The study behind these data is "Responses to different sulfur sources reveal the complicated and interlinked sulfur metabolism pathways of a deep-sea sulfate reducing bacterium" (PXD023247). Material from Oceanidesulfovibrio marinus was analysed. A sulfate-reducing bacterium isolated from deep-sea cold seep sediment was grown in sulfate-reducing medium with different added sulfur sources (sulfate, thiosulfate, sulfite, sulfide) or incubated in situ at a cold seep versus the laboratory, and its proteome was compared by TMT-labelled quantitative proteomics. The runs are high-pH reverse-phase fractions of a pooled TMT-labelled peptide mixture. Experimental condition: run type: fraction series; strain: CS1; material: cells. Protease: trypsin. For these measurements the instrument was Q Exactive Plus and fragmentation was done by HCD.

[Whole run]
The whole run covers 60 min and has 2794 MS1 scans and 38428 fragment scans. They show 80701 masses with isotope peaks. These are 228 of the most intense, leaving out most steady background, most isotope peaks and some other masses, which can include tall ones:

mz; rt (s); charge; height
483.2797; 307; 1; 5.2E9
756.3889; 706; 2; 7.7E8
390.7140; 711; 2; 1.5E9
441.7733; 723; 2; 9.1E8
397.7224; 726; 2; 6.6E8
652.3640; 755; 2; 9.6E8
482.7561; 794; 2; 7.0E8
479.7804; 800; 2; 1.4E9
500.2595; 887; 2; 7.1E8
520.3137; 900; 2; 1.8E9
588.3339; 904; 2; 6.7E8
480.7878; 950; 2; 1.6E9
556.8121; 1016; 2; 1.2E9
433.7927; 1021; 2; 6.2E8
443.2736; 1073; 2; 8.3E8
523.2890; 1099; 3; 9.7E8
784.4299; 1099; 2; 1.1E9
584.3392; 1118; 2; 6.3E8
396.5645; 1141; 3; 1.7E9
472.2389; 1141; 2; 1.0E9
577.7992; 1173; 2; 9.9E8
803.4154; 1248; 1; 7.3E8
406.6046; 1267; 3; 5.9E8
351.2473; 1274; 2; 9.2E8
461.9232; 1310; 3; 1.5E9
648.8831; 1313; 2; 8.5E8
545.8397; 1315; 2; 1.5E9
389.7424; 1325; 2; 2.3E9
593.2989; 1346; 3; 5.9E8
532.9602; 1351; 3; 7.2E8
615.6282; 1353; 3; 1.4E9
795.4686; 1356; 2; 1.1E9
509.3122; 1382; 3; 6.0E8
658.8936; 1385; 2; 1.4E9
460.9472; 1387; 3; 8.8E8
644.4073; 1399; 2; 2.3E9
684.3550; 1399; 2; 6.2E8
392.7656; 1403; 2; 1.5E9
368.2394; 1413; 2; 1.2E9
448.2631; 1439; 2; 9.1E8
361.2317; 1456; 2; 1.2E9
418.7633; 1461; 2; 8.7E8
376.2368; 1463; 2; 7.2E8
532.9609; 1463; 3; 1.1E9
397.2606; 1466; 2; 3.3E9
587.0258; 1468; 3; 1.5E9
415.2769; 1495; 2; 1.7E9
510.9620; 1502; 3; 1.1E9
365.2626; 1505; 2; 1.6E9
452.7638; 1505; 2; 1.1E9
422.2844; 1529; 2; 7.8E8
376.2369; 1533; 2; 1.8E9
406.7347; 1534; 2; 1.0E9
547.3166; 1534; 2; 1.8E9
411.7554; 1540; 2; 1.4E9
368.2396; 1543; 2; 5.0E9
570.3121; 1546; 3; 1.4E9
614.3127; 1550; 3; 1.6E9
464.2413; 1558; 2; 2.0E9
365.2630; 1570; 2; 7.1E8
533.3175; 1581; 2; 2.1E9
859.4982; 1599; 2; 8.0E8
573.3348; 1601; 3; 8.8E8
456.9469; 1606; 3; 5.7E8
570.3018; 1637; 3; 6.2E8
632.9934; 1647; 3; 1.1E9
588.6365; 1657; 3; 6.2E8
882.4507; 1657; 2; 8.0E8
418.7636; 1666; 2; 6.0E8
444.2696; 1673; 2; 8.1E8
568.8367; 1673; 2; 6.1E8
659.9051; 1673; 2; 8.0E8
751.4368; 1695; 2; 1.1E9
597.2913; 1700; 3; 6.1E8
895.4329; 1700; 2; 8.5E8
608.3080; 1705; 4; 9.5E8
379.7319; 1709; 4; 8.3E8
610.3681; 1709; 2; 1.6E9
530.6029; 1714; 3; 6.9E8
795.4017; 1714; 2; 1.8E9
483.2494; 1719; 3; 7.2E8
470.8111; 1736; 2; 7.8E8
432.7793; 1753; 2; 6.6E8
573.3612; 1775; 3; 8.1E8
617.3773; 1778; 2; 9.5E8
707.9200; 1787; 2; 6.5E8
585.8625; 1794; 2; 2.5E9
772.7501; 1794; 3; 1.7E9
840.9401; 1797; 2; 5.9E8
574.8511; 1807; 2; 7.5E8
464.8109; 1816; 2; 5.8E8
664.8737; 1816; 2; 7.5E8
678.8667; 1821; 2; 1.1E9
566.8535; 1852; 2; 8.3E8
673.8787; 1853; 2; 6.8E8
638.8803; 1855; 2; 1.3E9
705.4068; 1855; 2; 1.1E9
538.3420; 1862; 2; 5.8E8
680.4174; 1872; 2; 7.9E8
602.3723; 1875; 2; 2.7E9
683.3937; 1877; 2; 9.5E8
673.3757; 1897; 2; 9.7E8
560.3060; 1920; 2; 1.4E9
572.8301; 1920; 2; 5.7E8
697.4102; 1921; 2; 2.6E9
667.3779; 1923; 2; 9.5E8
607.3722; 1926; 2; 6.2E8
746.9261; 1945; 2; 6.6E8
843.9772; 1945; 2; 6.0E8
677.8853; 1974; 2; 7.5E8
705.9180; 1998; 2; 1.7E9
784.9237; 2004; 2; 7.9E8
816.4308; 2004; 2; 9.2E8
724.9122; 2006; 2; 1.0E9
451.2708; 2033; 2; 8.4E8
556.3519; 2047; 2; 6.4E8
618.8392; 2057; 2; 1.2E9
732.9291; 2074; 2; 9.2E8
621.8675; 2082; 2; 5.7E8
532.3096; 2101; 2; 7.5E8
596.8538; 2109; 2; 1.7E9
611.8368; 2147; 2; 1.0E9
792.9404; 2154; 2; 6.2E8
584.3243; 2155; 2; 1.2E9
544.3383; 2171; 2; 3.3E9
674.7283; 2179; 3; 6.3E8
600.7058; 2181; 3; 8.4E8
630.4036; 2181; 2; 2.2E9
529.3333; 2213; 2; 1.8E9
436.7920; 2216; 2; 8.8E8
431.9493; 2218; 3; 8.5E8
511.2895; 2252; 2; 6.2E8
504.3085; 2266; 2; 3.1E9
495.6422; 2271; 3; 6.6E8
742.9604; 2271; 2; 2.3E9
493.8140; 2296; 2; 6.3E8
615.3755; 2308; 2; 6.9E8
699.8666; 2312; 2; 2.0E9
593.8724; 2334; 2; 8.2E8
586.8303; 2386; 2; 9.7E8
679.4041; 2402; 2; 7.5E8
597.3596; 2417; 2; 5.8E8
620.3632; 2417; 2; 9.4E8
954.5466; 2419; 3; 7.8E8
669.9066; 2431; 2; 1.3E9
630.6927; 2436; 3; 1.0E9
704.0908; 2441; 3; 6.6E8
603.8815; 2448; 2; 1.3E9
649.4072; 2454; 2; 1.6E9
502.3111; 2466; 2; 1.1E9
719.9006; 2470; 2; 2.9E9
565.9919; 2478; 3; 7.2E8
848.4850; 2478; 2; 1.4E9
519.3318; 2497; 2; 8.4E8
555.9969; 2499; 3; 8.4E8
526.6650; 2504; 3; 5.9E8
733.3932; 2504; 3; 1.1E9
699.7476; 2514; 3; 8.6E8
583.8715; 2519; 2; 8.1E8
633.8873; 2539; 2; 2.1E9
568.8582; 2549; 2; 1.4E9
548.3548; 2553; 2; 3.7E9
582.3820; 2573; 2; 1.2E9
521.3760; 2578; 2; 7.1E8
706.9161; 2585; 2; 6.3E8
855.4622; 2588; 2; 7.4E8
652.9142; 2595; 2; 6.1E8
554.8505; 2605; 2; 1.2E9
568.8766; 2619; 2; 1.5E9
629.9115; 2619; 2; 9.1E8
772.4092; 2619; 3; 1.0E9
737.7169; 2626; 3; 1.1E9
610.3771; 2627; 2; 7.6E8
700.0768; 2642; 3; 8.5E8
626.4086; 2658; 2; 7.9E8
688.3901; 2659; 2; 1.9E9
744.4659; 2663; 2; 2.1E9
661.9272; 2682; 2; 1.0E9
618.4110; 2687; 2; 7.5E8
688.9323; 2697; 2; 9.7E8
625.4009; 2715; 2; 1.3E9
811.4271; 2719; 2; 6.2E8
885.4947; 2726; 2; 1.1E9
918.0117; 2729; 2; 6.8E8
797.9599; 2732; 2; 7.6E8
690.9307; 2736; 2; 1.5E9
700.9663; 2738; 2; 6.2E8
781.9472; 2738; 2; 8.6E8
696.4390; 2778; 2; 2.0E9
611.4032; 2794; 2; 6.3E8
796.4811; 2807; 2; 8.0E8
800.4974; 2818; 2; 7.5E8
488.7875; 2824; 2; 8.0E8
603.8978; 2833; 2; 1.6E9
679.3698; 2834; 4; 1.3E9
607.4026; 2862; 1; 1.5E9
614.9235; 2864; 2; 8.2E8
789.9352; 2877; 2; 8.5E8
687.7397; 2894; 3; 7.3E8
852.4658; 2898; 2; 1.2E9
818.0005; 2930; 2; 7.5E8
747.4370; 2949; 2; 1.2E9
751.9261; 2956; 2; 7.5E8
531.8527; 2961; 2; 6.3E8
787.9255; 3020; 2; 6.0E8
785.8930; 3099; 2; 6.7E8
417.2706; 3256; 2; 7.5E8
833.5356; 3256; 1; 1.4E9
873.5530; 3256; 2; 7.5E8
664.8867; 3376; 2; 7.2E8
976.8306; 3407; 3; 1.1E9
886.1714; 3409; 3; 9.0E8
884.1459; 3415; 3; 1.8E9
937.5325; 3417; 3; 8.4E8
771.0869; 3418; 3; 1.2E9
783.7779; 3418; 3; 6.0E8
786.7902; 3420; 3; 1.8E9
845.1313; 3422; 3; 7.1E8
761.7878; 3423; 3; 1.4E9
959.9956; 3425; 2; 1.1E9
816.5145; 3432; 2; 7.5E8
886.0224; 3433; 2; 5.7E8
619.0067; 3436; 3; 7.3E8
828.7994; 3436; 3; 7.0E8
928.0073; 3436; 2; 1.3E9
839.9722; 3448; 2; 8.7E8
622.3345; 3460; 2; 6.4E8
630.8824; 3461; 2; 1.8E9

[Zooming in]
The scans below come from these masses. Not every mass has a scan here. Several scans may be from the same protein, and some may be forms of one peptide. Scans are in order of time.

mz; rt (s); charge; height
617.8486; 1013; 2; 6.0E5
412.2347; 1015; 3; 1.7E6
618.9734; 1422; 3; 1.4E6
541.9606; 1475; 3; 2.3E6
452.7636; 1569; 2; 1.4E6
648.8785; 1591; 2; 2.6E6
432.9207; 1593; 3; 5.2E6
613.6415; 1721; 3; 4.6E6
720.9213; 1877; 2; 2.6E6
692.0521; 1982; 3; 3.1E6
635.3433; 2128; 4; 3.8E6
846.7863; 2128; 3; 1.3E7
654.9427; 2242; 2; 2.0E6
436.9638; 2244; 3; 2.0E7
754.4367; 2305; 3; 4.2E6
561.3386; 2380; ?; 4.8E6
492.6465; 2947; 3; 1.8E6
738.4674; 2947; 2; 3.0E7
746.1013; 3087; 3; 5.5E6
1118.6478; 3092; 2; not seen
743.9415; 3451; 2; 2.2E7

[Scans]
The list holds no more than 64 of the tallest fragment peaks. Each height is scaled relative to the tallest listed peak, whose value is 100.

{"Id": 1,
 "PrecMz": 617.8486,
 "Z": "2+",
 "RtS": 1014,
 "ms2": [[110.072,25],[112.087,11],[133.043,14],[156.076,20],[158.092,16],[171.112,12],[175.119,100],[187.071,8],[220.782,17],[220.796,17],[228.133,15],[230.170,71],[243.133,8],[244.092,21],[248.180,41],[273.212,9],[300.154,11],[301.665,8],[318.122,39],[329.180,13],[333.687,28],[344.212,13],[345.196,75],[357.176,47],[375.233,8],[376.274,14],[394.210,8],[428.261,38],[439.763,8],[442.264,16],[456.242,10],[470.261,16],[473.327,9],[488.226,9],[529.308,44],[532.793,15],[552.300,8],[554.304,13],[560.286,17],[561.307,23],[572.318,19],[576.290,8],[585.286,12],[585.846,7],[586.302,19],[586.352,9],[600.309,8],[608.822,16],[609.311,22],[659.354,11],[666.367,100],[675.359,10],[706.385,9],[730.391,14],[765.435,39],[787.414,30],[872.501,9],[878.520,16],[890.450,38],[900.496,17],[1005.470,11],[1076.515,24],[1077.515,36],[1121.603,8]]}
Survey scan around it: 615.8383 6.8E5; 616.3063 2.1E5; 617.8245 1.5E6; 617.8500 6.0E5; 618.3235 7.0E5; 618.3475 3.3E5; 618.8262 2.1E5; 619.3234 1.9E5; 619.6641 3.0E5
What it could be:
- LGGELVHTGPVR, confident, 99%
Source protein: UvrABC system protein A (uvrA, A0ABX6NF69)
Interpreted peaks:
- 175.119: y1
- 428.261: y4
- 529.308: y5
- 666.367: y6
- 333.687: y6(2+)
- 765.435: y7
- 878.520: y8
- 439.763: y8(2+)
- 532.793: y10(2+)
- 1121.603: y11
- 561.307: y11(2+)
- 171.112: b2
- 228.133: b3
- 357.176: b4
- 470.261: b5
- 706.385: b7
- 158.092: y1-NH3
- 552.300: y11-H2O(2+)
- 329.180: a4
- 442.264: a5
- 187.071: int GE
- 243.133: int EL
- 244.092: int GGE
- 300.154: int GEL
- 110.072: immonium H
- 112.087: immonium R-NH3

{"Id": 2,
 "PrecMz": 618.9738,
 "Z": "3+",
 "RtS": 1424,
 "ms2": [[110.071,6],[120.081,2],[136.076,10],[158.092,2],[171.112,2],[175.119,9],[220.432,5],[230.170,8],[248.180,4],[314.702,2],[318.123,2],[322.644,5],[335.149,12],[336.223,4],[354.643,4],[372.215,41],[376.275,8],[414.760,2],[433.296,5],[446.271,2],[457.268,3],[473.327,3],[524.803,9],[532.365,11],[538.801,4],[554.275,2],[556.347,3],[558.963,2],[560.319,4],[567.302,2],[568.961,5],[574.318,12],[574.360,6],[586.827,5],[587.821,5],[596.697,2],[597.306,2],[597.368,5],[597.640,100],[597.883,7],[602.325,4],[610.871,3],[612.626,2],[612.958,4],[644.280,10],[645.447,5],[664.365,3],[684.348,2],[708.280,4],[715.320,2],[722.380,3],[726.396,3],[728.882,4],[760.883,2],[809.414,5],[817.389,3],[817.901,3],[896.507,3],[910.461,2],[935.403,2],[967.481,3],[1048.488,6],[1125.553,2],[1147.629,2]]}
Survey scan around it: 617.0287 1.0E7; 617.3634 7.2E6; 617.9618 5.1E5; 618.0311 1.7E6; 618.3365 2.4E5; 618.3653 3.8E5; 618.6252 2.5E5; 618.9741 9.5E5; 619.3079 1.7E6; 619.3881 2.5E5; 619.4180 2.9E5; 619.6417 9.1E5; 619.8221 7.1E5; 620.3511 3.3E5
What it could be:
- [+229.1629]-LREDIGYAPM[+15.9949]EC[+57.0215]R, confident, 99%
Source protein: DNA polymerase III subunit gamma/tau (dnaX, A0ABX6NKG0)
Interpreted peaks:
- 175.119: y1
- 335.149: y2
- 708.280: y5
- 354.643: y5(2+)
- 314.702: b3(2+)
- 372.215: b4(2+)
- 457.268: b6(2+)
- 538.801: b7(2+)
- 1147.629: b8
- 574.318: b8(2+)
- 760.883: b11(2+)
- 158.092: y1-NH3
- 318.123: y2-NH3
- 644.280: y5-CH4SO
- 322.644: y5-CH4SO(2+)
- 715.320: y6-CH4SO
- 935.403: y8-CH4SO
- 1048.488: y9-CH4SO
- 726.396: b4-NH3
- 896.507: b6-NH3
- 597.640: p-CH4SO(3+)
- 136.076: immonium Y
- 230.170: tag ion

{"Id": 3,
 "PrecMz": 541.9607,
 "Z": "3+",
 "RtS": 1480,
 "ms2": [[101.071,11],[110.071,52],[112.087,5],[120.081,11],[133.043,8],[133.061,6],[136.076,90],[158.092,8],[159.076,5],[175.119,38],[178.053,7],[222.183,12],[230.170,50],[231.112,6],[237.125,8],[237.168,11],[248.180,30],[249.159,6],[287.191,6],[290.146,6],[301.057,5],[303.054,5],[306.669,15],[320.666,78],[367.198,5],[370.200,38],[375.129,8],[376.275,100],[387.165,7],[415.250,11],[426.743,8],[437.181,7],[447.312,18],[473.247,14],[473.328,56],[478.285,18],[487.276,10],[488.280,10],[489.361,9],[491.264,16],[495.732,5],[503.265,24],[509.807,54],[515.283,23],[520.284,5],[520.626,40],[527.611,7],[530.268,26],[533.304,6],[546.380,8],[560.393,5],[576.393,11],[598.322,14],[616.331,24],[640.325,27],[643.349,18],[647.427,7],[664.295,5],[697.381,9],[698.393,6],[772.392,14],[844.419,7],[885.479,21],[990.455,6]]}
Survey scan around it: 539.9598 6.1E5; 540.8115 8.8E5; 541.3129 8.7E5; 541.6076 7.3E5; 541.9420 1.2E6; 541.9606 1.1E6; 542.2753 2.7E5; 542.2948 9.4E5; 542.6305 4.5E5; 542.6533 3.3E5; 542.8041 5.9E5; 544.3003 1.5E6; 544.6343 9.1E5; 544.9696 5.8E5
What it could be:
- [+229.1629]-SADHVLELGPGSGR, confident, 99%
Source protein: UvrABC system protein A (uvrA, A0ABX6NF69)
Interpreted peaks:
- 175.119: y1
- 473.247: y5
- 237.125: y5(2+)
- 530.268: y6
- 643.349: y7
- 772.392: y8
- 885.479: y9
- 503.265: b3
- 640.325: b4
- 320.666: b4(2+)
- 370.200: b5(2+)
- 426.743: b6(2+)
- 491.264: b7(2+)
- 158.092: y1-NH3
- 110.071: immonium H
- 112.087: immonium R-NH3
- 230.170: tag ion

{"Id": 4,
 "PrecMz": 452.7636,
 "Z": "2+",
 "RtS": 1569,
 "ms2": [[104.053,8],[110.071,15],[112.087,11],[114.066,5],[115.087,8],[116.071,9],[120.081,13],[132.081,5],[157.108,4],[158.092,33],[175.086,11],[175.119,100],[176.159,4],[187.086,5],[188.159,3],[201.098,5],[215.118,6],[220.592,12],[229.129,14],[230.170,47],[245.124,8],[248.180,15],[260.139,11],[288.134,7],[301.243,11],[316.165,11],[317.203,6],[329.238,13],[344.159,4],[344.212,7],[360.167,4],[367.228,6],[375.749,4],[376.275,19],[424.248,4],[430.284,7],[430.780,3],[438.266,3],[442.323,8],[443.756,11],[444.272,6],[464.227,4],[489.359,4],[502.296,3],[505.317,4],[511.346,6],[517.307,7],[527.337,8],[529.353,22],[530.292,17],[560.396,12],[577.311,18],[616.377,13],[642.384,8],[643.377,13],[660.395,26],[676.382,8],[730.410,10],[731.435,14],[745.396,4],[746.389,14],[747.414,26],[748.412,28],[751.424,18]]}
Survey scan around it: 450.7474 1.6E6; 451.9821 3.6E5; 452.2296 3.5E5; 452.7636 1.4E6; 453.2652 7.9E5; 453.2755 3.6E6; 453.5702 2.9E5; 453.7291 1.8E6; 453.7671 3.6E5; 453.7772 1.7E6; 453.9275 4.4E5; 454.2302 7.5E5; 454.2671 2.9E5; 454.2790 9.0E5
What it could be:
- FPATIISR, likely, 80%
Source protein: DNA polymerase III subunit gamma/tau (dnaX, A0ABX6NKG0), if the peptide is right
Interpreted peaks:
- 175.119: y1
- 660.395: y6
- 245.124: b2
- 316.165: b3
- 530.292: b5
- 643.377: b6
- 730.410: b7
- 157.108: y1-H2O
- 158.092: y1-NH3
- 642.384: y6-H2O
- 502.296: a5
- 443.756: p-H2O(2+)
- 112.087: immonium R-NH3
- 120.081: immonium F

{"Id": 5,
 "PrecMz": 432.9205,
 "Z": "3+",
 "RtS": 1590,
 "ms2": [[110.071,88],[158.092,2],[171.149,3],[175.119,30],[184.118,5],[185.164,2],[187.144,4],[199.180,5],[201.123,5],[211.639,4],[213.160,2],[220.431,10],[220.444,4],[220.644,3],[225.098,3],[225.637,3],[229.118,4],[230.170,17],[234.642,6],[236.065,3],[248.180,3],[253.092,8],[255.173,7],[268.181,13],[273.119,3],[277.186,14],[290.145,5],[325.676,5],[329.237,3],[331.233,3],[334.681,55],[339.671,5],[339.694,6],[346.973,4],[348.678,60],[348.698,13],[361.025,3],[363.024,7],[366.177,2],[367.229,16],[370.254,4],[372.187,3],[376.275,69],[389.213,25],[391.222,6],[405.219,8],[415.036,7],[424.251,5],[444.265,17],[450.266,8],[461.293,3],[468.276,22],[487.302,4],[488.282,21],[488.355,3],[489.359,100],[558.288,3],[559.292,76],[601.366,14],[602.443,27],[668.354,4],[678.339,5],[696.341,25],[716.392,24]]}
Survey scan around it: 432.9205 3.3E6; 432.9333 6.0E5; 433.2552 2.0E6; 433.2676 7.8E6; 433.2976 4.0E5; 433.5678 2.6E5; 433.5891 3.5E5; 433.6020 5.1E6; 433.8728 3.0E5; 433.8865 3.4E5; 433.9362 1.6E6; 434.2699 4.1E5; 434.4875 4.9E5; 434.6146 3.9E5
What it could be:
- [+229.1629]-HTIDLVVDR, confident, 99%
Source protein: UvrABC system protein A (uvrA, A0ABX6NF69)
Interpreted peaks:
- 175.119: y1
- 290.145: y2
- 389.213: y3
- 488.282: y4
- 601.366: y5
- 716.392: y6
- 367.229: b1
- 184.118: b1(2+)
- 468.276: b2
- 234.642: b2(2+)
- 348.698: b4(2+)
- 158.092: y1-NH3
- 273.119: y2-NH3
- 372.187: y3-NH3
- 450.266: b2-H2O
- 225.637: b2-H2O(2+)
- 339.694: b4-H2O(2+)
- 110.071: immonium H
- 230.170: tag ion

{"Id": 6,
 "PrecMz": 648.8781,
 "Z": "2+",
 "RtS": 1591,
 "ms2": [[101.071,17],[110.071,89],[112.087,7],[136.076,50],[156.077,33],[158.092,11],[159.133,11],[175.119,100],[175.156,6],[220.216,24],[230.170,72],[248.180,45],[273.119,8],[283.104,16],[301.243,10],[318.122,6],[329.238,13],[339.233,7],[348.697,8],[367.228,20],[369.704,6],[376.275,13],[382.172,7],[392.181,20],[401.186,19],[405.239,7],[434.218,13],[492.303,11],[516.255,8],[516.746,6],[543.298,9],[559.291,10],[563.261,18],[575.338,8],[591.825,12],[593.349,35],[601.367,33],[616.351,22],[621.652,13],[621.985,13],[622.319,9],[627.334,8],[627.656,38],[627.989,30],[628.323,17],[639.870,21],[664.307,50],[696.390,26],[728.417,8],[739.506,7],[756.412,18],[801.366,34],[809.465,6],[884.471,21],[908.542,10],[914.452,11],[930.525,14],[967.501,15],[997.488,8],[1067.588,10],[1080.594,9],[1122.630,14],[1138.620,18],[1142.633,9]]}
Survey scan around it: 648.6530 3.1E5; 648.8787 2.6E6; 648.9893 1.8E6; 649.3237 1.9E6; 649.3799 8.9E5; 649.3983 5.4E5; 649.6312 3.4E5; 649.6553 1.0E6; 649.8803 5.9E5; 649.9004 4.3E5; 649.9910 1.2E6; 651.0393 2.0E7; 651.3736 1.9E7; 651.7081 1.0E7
The same neutral mass as scan 5, at another charge and at about the same time. Shared peaks include that scan's b1, b4(2+), y1 and y5.
What it could be:
- [+229.1629]-HTIDLVVDR, confident, 99%
Source protein: UvrABC system protein A (uvrA, A0ABX6NF69)
Interpreted peaks:
- 175.119: y1
- 601.367: y5
- 930.525: y8
- 367.228: b1
- 696.390: b4
- 348.697: b4(2+)
- 809.465: b5
- 405.239: b5(2+)
- 908.542: b6
- 1122.630: b8
- 158.092: y1-NH3
- 273.119: y2-NH3
- 339.233: a1
- 639.870: p-H2O(2+)
- 110.071: immonium H
- 112.087: immonium R-NH3
- 230.170: tag ion
Likely interfering peptide: [+229.1629]-VYTYQM[+15.9949]LHTEVC[+57.0215]R (3+), giving y3 434.218, b2 492.303, y4 563.261, b3 593.349, y5 664.307, b4 756.412, y6 801.366, b5 884.471, y7 914.452

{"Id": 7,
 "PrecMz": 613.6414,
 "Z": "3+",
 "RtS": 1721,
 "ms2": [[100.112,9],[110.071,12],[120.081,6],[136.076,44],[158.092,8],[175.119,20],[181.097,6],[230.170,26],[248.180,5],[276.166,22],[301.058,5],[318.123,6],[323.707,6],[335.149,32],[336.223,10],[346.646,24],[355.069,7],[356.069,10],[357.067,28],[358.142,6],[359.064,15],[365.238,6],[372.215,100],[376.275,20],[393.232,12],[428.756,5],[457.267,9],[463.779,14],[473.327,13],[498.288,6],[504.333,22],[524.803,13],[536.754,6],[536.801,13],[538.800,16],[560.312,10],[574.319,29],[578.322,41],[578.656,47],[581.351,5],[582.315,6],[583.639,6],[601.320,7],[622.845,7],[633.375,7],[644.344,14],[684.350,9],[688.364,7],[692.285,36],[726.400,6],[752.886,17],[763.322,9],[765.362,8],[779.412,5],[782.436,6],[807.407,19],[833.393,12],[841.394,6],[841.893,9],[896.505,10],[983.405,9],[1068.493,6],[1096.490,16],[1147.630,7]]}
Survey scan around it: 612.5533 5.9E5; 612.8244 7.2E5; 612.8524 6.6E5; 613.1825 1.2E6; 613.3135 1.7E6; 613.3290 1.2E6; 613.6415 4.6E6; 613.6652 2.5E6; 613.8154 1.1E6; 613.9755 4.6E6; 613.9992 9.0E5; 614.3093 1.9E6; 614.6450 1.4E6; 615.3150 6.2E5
Compared with scan 2, this peptide measures about 16.00 Da lighter. Recurring here: scan 2's b4(2+), b6(2+), b7(2+), b8, b8(2+), y1 and y2. Moved by the same mass, divided by the ion's charge: scan 2's b11(2+) to 752.886, y5 to 692.285, y5(2+) to 346.646.
What it could be:
- [+229.1629]-LREDIGYAPMEC[+57.0215]R, confident, 99%
Source protein: DNA polymerase III subunit gamma/tau (dnaX, A0ABX6NKG0)
Interpreted peaks:
- 175.119: y1
- 335.149: y2
- 692.285: y5
- 346.646: y5(2+)
- 763.322: y6
- 983.405: y8
- 1096.490: y9
- 372.215: b4(2+)
- 428.756: b5(2+)
- 457.267: b6(2+)
- 538.800: b7(2+)
- 1147.630: b8
- 574.319: b8(2+)
- 622.845: b9(2+)
- 688.364: b10(2+)
- 752.886: b11(2+)
- 158.092: y1-NH3
- 318.123: y2-NH3
- 726.400: b4-NH3
- 896.505: b6-NH3
- 358.142: int PME
- 136.076: immonium Y
- 230.170: tag ion

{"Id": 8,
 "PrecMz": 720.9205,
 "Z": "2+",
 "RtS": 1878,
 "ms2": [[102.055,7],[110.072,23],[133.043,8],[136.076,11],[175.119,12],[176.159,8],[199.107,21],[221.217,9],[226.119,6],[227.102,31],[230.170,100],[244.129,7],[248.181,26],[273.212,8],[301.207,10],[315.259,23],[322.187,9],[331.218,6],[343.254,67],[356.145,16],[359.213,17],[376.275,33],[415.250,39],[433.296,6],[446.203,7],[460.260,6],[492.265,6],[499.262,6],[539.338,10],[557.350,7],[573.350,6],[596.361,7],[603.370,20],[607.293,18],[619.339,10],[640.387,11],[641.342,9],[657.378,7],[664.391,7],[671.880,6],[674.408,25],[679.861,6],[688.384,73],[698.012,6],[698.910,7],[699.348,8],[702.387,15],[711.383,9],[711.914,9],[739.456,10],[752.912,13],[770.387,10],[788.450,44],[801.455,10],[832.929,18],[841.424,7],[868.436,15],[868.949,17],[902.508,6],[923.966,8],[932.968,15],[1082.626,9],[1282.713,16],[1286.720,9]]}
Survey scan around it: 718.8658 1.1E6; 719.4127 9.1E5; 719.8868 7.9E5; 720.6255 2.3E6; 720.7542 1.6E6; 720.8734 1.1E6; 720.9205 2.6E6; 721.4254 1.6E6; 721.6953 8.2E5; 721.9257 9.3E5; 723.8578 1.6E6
What it could be:
- [+229.1629]-ETLEVTYK[+229.1629], confident, 99%
Source protein: UvrABC system protein A (uvrA, A0ABX6NF69)
Interpreted peaks:
- 376.275: y1
- 539.338: y2
- 640.387: y3
- 739.456: y4
- 1082.626: y7
- 359.213: b1
- 460.260: b2
- 573.350: b3
- 702.387: b4
- 801.455: b5
- 902.508: b6
- 331.218: a1
- 711.914: p-H2O(2+)
- 102.055: immonium E
- 136.076: immonium Y
- 230.170: tag ion

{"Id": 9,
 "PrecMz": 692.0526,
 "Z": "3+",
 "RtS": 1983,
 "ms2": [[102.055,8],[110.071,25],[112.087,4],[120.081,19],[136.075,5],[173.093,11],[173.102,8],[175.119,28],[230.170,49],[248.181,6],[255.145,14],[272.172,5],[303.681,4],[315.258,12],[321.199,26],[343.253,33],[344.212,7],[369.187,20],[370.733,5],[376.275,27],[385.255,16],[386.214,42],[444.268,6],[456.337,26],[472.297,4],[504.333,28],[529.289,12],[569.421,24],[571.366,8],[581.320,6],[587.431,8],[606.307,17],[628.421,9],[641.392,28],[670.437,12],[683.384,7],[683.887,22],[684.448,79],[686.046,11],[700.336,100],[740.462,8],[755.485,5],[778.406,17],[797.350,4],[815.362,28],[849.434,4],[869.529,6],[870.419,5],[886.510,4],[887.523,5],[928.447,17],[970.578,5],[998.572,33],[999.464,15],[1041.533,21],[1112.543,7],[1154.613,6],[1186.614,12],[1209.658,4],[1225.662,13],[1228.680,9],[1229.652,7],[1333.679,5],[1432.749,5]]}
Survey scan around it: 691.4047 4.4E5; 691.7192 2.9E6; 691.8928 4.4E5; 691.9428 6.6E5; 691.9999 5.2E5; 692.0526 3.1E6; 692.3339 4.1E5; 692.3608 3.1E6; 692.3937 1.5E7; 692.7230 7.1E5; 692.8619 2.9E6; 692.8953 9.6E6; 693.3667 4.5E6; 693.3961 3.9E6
What it could be:
- [+229.1629]-IEVVSENGEFVHQK[+229.1629] with an M+1 precursor, confident, 99%
Source protein: DNA polymerase III subunit gamma/tau (dnaX, A0ABX6NKG0)
Interpreted peaks:
- 376.275: y1
- 504.333: y2
- 641.392: y3
- 321.199: y3(2+)
- 740.462: y4
- 370.733: y4(2+)
- 887.523: y5
- 444.268: y5(2+)
- 343.253: b1
- 472.297: b2
- 571.366: b3
- 670.437: b4
- 886.510: b6
- 1186.614: b9
- 1333.679: b10
- 1432.749: b11
- 849.434: b13(2+)
- 315.258: a1
- 686.046: p-NH3(3+)
- 102.055: immonium E
- 110.071: immonium H
- 120.081: immonium F
- 230.170: tag ion

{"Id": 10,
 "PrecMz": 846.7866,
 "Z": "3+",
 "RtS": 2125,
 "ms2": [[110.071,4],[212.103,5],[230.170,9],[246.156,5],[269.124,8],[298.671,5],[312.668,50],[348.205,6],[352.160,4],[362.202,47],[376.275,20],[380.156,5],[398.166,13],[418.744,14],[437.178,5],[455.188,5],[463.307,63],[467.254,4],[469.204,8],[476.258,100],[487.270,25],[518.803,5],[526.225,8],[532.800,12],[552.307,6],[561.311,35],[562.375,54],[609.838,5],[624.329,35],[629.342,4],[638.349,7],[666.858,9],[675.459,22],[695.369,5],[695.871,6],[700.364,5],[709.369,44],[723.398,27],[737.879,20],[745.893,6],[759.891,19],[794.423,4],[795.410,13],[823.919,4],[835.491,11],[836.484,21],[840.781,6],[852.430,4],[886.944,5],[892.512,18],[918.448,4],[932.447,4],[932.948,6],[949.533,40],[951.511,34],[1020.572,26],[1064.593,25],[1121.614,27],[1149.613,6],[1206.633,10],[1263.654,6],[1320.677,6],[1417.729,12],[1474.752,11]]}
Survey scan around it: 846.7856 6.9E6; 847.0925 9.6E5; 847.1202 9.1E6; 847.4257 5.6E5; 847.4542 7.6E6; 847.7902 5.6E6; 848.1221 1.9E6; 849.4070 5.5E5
What it could be:
- [+229.1629]-AADHVIDLGPGGGEAGGC[+57.0215]IVSK[+229.1629], confident, 99%
Source protein: UvrABC system protein A (uvrA, A0ABX6NF69)
Interpreted peaks:
- 376.275: y1
- 463.307: y2
- 562.375: y3
- 675.459: y4
- 835.491: y5
- 892.512: y6
- 949.533: y7
- 1020.572: y8
- 1149.613: y9
- 1206.633: y10
- 1263.654: y11
- 1320.677: y12
- 1417.729: y13
- 709.369: y13(2+)
- 1474.752: y14
- 737.879: y14(2+)
- 794.423: y15(2+)
- 487.270: b3
- 624.329: b4
- 312.668: b4(2+)
- 723.398: b5
- 362.202: b5(2+)
- 836.484: b6
- 418.744: b6(2+)
- 951.511: b7
- 476.258: b7(2+)
- 1064.593: b8
- 532.800: b8(2+)
- 1121.614: b9
- 561.311: b9(2+)
- 609.838: b10(2+)
- 638.349: b11(2+)
- 666.858: b12(2+)
- 695.369: b13(2+)
- 759.891: b14(2+)
- 795.410: b15(2+)
- 823.919: b16(2+)
- 852.430: b17(2+)
- 932.447: b18(2+)
- 700.364: y13-H2O(2+)
- 467.254: b7-H2O(2+)
- 552.307: b9-H2O(2+)
- 629.342: b11-H2O(2+)
- 840.781: p-H2O(3+)
- 212.103: int GPG
- 269.124: int GPGG
- 352.160: int DHV
- 398.166: int PGGGE
- 469.204: int PGGGEA
- 110.071: immonium H
- 230.170: tag ion
- 695.871: b13(2+)+i
- 932.948: b18(2+)+i

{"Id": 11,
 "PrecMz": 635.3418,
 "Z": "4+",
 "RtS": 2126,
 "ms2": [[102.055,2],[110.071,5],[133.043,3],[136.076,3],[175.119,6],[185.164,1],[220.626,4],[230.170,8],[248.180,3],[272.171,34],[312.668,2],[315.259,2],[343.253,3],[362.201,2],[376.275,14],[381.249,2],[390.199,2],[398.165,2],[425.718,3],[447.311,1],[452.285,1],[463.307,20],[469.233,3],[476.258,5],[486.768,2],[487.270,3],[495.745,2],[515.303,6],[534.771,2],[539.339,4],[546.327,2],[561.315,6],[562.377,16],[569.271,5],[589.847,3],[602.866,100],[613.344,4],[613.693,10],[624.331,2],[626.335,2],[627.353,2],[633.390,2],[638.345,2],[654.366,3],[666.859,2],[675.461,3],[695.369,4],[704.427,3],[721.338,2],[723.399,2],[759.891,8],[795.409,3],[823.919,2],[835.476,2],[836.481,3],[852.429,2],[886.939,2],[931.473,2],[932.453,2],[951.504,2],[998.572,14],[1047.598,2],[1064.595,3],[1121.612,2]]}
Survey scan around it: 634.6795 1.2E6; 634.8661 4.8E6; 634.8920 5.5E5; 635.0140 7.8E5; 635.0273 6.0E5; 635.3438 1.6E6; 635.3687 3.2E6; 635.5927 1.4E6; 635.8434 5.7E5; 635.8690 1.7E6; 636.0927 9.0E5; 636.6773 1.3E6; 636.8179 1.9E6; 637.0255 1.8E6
The same neutral mass as scan 10, in a different charge state and at about the same time. Recurring here: that scan's b15(2+), b16(2+), b17(2+), b18(2+), y1, y2, y3 and y4.
What it could be:
- [+229.1629]-AADHVIDLGPGGGEAGGC[+57.0215]IVSK[+229.1629], confident, 99%
Source protein: UvrABC system protein A (uvrA, A0ABX6NF69)
Interpreted peaks:
- 376.275: y1
- 463.307: y2
- 562.377: y3
- 675.461: y4
- 487.270: b3
- 624.331: b4
- 312.668: b4(2+)
- 723.399: b5
- 362.201: b5(2+)
- 836.481: b6
- 951.504: b7
- 476.258: b7(2+)
- 1064.595: b8
- 1121.612: b9
- 561.315: b9(2+)
- 638.345: b11(2+)
- 666.859: b12(2+)
- 695.369: b13(2+)
- 759.891: b14(2+)
- 795.409: b15(2+)
- 823.919: b16(2+)
- 852.429: b17(2+)
- 932.453: b18(2+)
- 398.165: int PGGGE
- 102.055: immonium E
- 110.071: immonium H
- 133.043: immonium C(cam)
- 230.170: tag ion

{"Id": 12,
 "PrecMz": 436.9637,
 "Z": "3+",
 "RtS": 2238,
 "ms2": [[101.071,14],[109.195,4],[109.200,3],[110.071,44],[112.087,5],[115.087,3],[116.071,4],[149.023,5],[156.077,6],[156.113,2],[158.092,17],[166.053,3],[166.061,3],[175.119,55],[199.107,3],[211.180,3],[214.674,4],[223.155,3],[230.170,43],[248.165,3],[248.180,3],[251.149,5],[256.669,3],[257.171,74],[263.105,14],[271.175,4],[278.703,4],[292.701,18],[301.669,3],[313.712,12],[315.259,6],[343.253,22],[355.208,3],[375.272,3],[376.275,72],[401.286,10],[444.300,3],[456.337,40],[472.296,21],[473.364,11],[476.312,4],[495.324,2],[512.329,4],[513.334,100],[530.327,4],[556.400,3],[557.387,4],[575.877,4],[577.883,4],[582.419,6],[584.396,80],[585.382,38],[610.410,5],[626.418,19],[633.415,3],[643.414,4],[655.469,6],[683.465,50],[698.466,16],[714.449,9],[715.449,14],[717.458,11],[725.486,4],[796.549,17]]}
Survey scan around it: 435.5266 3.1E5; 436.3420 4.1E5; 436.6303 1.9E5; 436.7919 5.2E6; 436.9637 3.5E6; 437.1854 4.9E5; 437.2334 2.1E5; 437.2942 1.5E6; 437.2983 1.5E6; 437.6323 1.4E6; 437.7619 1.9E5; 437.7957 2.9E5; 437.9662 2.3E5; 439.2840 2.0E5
What it could be:
- [+229.1629]-LIQVLHK[+229.1629], confident, 99%
Source protein: UvrABC system protein A (uvrA, A0ABX6NF69)
Interpreted peaks:
- 376.275: y1
- 513.334: y2
- 257.171: y2(2+)
- 626.418: y3
- 313.712: y3(2+)
- 725.486: y4
- 343.253: b1
- 456.337: b2
- 584.396: b3
- 683.465: b4
- 796.549: b5
- 495.324: y2-H2O
- 315.259: a1
- 556.400: a3
- 655.469: a4
- 223.155: int LH-CO
- 251.149: int LH
- 101.071: immonium Q
- 110.071: immonium H
- 230.170: tag ion

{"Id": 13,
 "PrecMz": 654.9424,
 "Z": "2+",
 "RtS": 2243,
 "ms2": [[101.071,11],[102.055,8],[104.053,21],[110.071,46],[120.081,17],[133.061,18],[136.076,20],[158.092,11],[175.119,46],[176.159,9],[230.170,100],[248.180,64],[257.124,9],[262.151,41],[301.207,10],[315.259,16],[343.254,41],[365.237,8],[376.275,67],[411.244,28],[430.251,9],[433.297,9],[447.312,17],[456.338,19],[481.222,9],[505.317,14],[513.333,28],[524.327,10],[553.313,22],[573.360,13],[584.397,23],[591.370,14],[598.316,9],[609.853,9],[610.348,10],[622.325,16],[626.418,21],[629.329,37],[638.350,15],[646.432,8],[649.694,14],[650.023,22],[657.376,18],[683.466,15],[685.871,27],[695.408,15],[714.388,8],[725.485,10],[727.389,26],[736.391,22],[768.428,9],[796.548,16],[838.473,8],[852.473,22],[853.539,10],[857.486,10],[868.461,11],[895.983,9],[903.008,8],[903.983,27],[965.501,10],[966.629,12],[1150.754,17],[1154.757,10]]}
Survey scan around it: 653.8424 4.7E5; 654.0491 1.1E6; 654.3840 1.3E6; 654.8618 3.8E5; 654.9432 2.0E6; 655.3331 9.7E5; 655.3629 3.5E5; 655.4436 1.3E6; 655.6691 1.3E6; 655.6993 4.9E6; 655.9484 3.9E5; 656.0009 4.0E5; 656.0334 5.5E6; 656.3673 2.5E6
Same neutral mass as scan 12, at another charge and at about the same time. The peaks in common include that scan's b2, b3, b4, b5, y1, y2, y3 and y4.
What it could be:
- [+229.1629]-LIQVLHK[+229.1629], confident, 99%
Source protein: UvrABC system protein A (uvrA, A0ABX6NF69)
Interpreted peaks:
- 376.275: y1
- 513.333: y2
- 626.418: y3
- 725.485: y4
- 853.539: y5
- 966.629: y6
- 343.254: b1
- 456.338: b2
- 584.397: b3
- 683.466: b4
- 796.548: b5
- 315.259: a1
- 646.432: p-NH3(2+)
- 101.071: immonium Q
- 110.071: immonium H
- 230.170: tag ion

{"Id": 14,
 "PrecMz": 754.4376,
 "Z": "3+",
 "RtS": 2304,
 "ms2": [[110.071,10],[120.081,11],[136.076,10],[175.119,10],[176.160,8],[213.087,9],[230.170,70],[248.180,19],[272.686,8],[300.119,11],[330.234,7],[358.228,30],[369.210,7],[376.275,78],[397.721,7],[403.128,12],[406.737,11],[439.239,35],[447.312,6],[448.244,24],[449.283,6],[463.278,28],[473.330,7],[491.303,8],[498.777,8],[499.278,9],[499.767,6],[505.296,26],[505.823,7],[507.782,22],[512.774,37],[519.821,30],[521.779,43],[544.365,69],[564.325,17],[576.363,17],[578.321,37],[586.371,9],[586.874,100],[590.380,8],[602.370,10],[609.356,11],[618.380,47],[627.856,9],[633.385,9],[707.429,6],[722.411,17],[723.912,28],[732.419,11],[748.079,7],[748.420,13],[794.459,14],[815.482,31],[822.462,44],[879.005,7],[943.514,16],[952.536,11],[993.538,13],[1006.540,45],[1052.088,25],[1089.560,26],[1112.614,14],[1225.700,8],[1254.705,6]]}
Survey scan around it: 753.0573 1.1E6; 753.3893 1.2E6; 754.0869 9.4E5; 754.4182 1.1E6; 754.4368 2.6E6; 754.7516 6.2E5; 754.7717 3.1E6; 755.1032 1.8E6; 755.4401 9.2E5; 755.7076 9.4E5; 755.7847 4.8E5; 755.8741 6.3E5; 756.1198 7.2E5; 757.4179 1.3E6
What it could be:
- [+229.1629]-QFLPQMDK[+229.1629]PQVDK[+229.1629], confident, 99%
Source protein: UvrABC system protein A (uvrA, A0ABX6NF69)
Interpreted peaks:
- 376.275: y1
- 491.303: y2
- 815.482: y5
- 586.874: y6(2+)
- 822.462: y10(2+)
- 879.005: y11(2+)
- 952.536: y12(2+)
- 358.228: b1
- 505.296: b2
- 618.380: b3
- 1089.560: b7
- 723.912: b8(2+)
- 943.514: b12(2+)
- 330.234: a1
- 120.081: immonium F
- 230.170: tag ion

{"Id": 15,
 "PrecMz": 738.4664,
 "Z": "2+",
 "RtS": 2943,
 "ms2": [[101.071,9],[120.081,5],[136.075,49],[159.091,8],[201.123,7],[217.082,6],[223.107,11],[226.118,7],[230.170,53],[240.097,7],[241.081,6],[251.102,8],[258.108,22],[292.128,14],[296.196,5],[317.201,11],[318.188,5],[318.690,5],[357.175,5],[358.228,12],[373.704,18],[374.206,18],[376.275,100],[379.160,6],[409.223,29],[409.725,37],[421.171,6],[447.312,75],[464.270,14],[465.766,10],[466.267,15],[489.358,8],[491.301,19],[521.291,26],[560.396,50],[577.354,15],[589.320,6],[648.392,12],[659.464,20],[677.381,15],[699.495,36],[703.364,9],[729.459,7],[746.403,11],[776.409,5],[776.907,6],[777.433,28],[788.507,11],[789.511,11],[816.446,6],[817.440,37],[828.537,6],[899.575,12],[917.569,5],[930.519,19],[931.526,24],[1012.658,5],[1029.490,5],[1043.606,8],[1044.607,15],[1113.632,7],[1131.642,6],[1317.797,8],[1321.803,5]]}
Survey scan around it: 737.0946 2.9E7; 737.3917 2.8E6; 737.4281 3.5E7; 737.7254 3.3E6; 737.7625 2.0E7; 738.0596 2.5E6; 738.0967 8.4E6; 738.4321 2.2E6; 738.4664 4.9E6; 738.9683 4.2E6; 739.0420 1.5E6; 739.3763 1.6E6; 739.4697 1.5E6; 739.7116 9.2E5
What it could be:
- [+229.1629]-SFIAEPLLK[+229.1629], confident, 99%
Source protein: UvrABC system protein A (uvrA, A0ABX6NF69)
Interpreted peaks:
- 376.275: y1
- 489.358: y2
- 699.495: y4
- 828.537: y5
- 899.575: y6
- 1012.658: y7
- 317.201: b1
- 464.270: b2
- 577.354: b3
- 648.392: b4
- 777.433: b5
- 729.459: p-H2O(2+)
- 120.081: immonium F
- 230.170: tag ion
Likely interfering peptide: [+229.1629]-QYPQAILSYQEVIAK[+229.1629] (3+), giving y2 447.312, b2 521.291, y3 560.396, y4 659.464, b4 746.403, y5 788.507, b5 817.440, b6 930.519, b7 1043.606

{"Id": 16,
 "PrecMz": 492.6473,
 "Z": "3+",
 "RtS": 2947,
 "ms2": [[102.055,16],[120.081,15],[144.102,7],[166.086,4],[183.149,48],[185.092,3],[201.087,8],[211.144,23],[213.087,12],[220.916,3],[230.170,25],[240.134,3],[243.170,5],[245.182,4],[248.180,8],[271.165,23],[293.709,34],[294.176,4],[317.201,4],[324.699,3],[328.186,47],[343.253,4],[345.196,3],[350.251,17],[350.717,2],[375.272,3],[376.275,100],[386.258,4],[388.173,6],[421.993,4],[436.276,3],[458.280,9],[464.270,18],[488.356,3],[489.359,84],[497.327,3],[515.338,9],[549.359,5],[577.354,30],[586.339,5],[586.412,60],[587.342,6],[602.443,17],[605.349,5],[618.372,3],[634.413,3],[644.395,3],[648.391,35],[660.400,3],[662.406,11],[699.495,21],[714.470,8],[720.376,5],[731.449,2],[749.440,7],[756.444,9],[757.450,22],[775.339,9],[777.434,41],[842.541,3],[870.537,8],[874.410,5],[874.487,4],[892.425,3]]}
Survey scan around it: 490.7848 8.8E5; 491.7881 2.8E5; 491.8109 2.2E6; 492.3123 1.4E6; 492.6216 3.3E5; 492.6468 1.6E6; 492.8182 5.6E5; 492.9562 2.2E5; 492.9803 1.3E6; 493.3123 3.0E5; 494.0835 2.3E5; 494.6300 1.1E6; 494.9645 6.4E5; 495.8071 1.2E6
Same neutral mass as scan 15, in a different charge state and at about the same time. The peaks in common include that scan's b1, b2, b3, b4, b5, y1, y2 and y4.
What it could be:
- [+229.1629]-SFIAEPLLK[+229.1629], confident, 99%
Source protein: UvrABC system protein A (uvrA, A0ABX6NF69)
Interpreted peaks:
- 376.275: y1
- 489.359: y2
- 245.182: y2(2+)
- 602.443: y3
- 699.495: y4
- 350.251: y4(2+)
- 317.201: b1
- 464.270: b2
- 577.354: b3
- 648.391: b4
- 777.434: b5
- 874.487: b6
- 436.276: a2
- 549.359: a3
- 749.440: a5
- 183.149: int PL-CO
- 201.087: int AE
- 211.144: int PL
- 102.055: immonium E
- 120.081: immonium F
- 230.170: tag ion

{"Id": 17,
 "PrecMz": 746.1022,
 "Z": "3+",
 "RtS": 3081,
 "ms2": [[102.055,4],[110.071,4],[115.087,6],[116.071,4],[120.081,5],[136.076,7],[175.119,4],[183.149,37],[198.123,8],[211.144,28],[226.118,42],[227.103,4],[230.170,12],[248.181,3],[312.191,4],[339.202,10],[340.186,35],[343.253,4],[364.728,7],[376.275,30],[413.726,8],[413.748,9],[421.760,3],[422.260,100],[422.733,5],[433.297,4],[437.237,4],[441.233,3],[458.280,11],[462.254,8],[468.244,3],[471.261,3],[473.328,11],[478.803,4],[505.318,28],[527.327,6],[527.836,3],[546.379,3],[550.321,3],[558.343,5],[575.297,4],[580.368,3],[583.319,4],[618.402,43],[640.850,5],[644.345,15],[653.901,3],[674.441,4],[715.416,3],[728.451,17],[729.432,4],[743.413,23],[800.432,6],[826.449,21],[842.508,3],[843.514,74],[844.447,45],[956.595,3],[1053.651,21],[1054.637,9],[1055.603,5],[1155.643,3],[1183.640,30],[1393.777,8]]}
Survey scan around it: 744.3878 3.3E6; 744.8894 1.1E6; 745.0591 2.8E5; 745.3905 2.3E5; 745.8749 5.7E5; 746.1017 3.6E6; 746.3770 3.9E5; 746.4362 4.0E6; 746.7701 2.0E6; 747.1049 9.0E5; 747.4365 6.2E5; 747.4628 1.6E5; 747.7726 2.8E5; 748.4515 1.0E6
What it could be:
- [+229.1629]-IN[+0.9840]GEVTPLEPLPQLEK[+229.1629], confident, 99%
Source protein: UvrABC system protein A (uvrA, A0ABX6NF69)
Interpreted peaks:
- 376.275: y1
- 505.318: y2
- 618.402: y3
- 843.514: y5
- 422.260: y5(2+)
- 956.595: y6
- 478.803: y6(2+)
- 1053.651: y7
- 527.327: y7(2+)
- 343.253: b1
- 458.280: b2
- 644.345: b4
- 743.413: b5
- 1183.640: b9
- 1393.777: b11
- 728.451: y4-H2O
- 729.432: y4-NH3
- 364.728: y4-H2O(2+)
- 413.748: y5-NH3(2+)
- 826.449: b6-H2O
- 715.416: a5
- 1155.643: a9
- 183.149: int PL-CO
- 198.123: int PQ-CO
- 211.144: int PL
- 226.118: int PQ
- 227.103: int EP
- 312.191: int TPL
- 339.202: int LPQ
- 340.186: int PLE
- 437.237: int PLEP
- 441.233: int TPLE
- 468.244: int PQLE
- 550.321: int PLEPL
- 102.055: immonium E
- 230.170: tag ion

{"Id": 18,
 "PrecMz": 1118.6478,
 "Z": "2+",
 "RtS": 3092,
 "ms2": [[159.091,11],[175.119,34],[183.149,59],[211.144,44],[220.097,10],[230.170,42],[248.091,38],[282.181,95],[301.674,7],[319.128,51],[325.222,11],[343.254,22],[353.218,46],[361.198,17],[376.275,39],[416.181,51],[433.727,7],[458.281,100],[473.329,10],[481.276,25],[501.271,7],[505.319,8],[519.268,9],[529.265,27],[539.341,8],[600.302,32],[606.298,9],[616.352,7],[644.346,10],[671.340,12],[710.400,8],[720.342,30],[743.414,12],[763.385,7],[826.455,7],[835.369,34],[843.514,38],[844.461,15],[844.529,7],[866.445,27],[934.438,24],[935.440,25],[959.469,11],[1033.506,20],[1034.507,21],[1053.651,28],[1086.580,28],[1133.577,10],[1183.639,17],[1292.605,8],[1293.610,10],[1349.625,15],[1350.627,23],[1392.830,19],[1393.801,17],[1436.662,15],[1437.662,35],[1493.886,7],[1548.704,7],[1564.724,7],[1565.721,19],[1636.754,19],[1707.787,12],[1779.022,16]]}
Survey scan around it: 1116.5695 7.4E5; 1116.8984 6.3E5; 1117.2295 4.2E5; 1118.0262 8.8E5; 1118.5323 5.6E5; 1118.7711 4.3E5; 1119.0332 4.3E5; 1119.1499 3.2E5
The same neutral mass as scan 17, in a different charge state and at about the same time. Shared peaks include scan 17's b2, b4, b5, b9, y1, y2, y5 and y7.
What it could be:
- [+229.1629]-IN[+0.9840]GEVTPLEPLPQLEK[+229.1629], confident, 99%
Source protein: UvrABC system protein A (uvrA, A0ABX6NF69)
Interpreted peaks:
- 376.275: y1
- 505.319: y2
- 843.514: y5
- 1053.651: y7
- 1392.830: y10
- 1493.886: y11
- 1779.022: y14
- 343.254: b1
- 458.281: b2
- 644.346: b4
- 743.414: b5
- 844.461: b6
- 1183.639: b9
- 826.455: b6-H2O
- 616.352: a4
- 230.170: tag ion

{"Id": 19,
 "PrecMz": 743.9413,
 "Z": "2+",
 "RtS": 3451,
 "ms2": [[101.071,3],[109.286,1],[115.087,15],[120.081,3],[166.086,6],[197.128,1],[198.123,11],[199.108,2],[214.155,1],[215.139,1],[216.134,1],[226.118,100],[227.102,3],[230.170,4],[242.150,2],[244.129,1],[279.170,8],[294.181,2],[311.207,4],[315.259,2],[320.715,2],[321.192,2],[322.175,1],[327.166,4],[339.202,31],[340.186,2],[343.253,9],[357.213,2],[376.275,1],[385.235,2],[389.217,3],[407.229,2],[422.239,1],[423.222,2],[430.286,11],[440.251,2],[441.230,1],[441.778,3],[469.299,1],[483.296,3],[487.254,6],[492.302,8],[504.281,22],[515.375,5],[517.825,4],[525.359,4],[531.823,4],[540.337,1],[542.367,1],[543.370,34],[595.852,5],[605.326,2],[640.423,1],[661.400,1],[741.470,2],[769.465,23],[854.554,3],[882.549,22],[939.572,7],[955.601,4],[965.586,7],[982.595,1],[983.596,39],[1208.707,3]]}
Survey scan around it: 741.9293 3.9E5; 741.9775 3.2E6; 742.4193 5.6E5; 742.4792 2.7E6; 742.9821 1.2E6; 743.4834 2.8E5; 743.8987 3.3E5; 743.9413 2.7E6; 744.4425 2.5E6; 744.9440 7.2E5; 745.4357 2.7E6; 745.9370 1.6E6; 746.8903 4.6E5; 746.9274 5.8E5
What it could be:
- [+229.1629]-ISLPELTPQLF, confident, 99%
Source protein: UvrABC system protein A (uvrA, A0ABX6NF69)
Interpreted peaks:
- 166.086: y1
- 279.170: y2
- 407.229: y3
- 504.281: y4
- 605.326: y5
- 343.253: b1
- 430.286: b2
- 543.370: b3
- 640.423: b4
- 769.465: b5
- 882.549: b6
- 983.596: b7
- 1208.707: b9
- 389.217: y3-H2O
- 487.254: y4-NH3
- 525.359: b3-H2O
- 965.586: b7-H2O
- 315.259: a1
- 515.375: a3
- 741.470: a5
- 854.554: a6
- 955.601: a7
- 197.128: int LT-H2O
- 198.123: int PQ-CO
- 199.108: int TP
- 214.155: int QL-CO
- 215.139: int LT
- 226.118: int PQ
- 227.102: int PE
- 242.150: int QL
- 322.175: int LPE-H2O
- 327.166: int TPQ
- 339.202: int PQL
- 340.186: int LPE
- 440.251: int LTPQ
- 441.230: int PELT
- 101.071: immonium Q
- 120.081: immonium F
- 230.170: tag ion

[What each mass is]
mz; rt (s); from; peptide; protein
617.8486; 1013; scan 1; LGGELVHTGPVR; uvrA
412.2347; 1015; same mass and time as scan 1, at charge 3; LGGELVHTGPVR; uvrA
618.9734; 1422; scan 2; [+229.1629]-LREDIGYAPM[+15.9949]EC[+57.0215]R; dnaX
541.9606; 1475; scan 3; [+229.1629]-SADHVLELGPGSGR; uvrA
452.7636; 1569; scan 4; FPATIISR (uncertain); dnaX, if the peptide is right
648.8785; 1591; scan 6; [+229.1629]-HTIDLVVDR; uvrA
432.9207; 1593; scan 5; [+229.1629]-HTIDLVVDR; uvrA
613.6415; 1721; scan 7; [+229.1629]-LREDIGYAPMEC[+57.0215]R; dnaX
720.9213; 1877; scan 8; [+229.1629]-ETLEVTYK[+229.1629]; uvrA
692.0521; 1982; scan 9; [+229.1629]-IEVVSENGEFVHQK[+229.1629] with an M+1 precursor; dnaX
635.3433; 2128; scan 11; [+229.1629]-AADHVIDLGPGGGEAGGC[+57.0215]IVSK[+229.1629]; uvrA
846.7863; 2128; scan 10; [+229.1629]-AADHVIDLGPGGGEAGGC[+57.0215]IVSK[+229.1629]; uvrA
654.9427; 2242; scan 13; [+229.1629]-LIQVLHK[+229.1629]; uvrA
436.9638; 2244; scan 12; [+229.1629]-LIQVLHK[+229.1629]; uvrA
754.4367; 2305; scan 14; [+229.1629]-QFLPQMDK[+229.1629]PQVDK[+229.1629]; uvrA
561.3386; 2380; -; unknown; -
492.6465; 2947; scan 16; [+229.1629]-SFIAEPLLK[+229.1629]; uvrA
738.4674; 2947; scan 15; [+229.1629]-SFIAEPLLK[+229.1629]; uvrA
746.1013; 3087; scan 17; [+229.1629]-IN[+0.9840]GEVTPLEPLPQLEK[+229.1629]; uvrA
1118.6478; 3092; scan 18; [+229.1629]-IN[+0.9840]GEVTPLEPLPQLEK[+229.1629]; uvrA
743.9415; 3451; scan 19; [+229.1629]-ISLPELTPQLF; uvrA

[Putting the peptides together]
- Scans 1, 3, 5, 6, 8, 10, 11, 12, 13, 14, 15, 16, 17, 18 and 19: 10 peptides of UvrABC system protein A (uvrA, A0ABX6NF69). These scans cover residues 65-77, 181-196, 200-208, 258-268, 435-443, 535-560, 756-763, 853-859 and 879-900 of its 927 residues.
- Scans 2, 7 and 9: 2 peptides of DNA polymerase III subunit gamma/tau (dnaX, A0ABX6NKG0). These scans cover residues 106-118 and 643-656 of its 702 residues. Scan 4 may belong here too.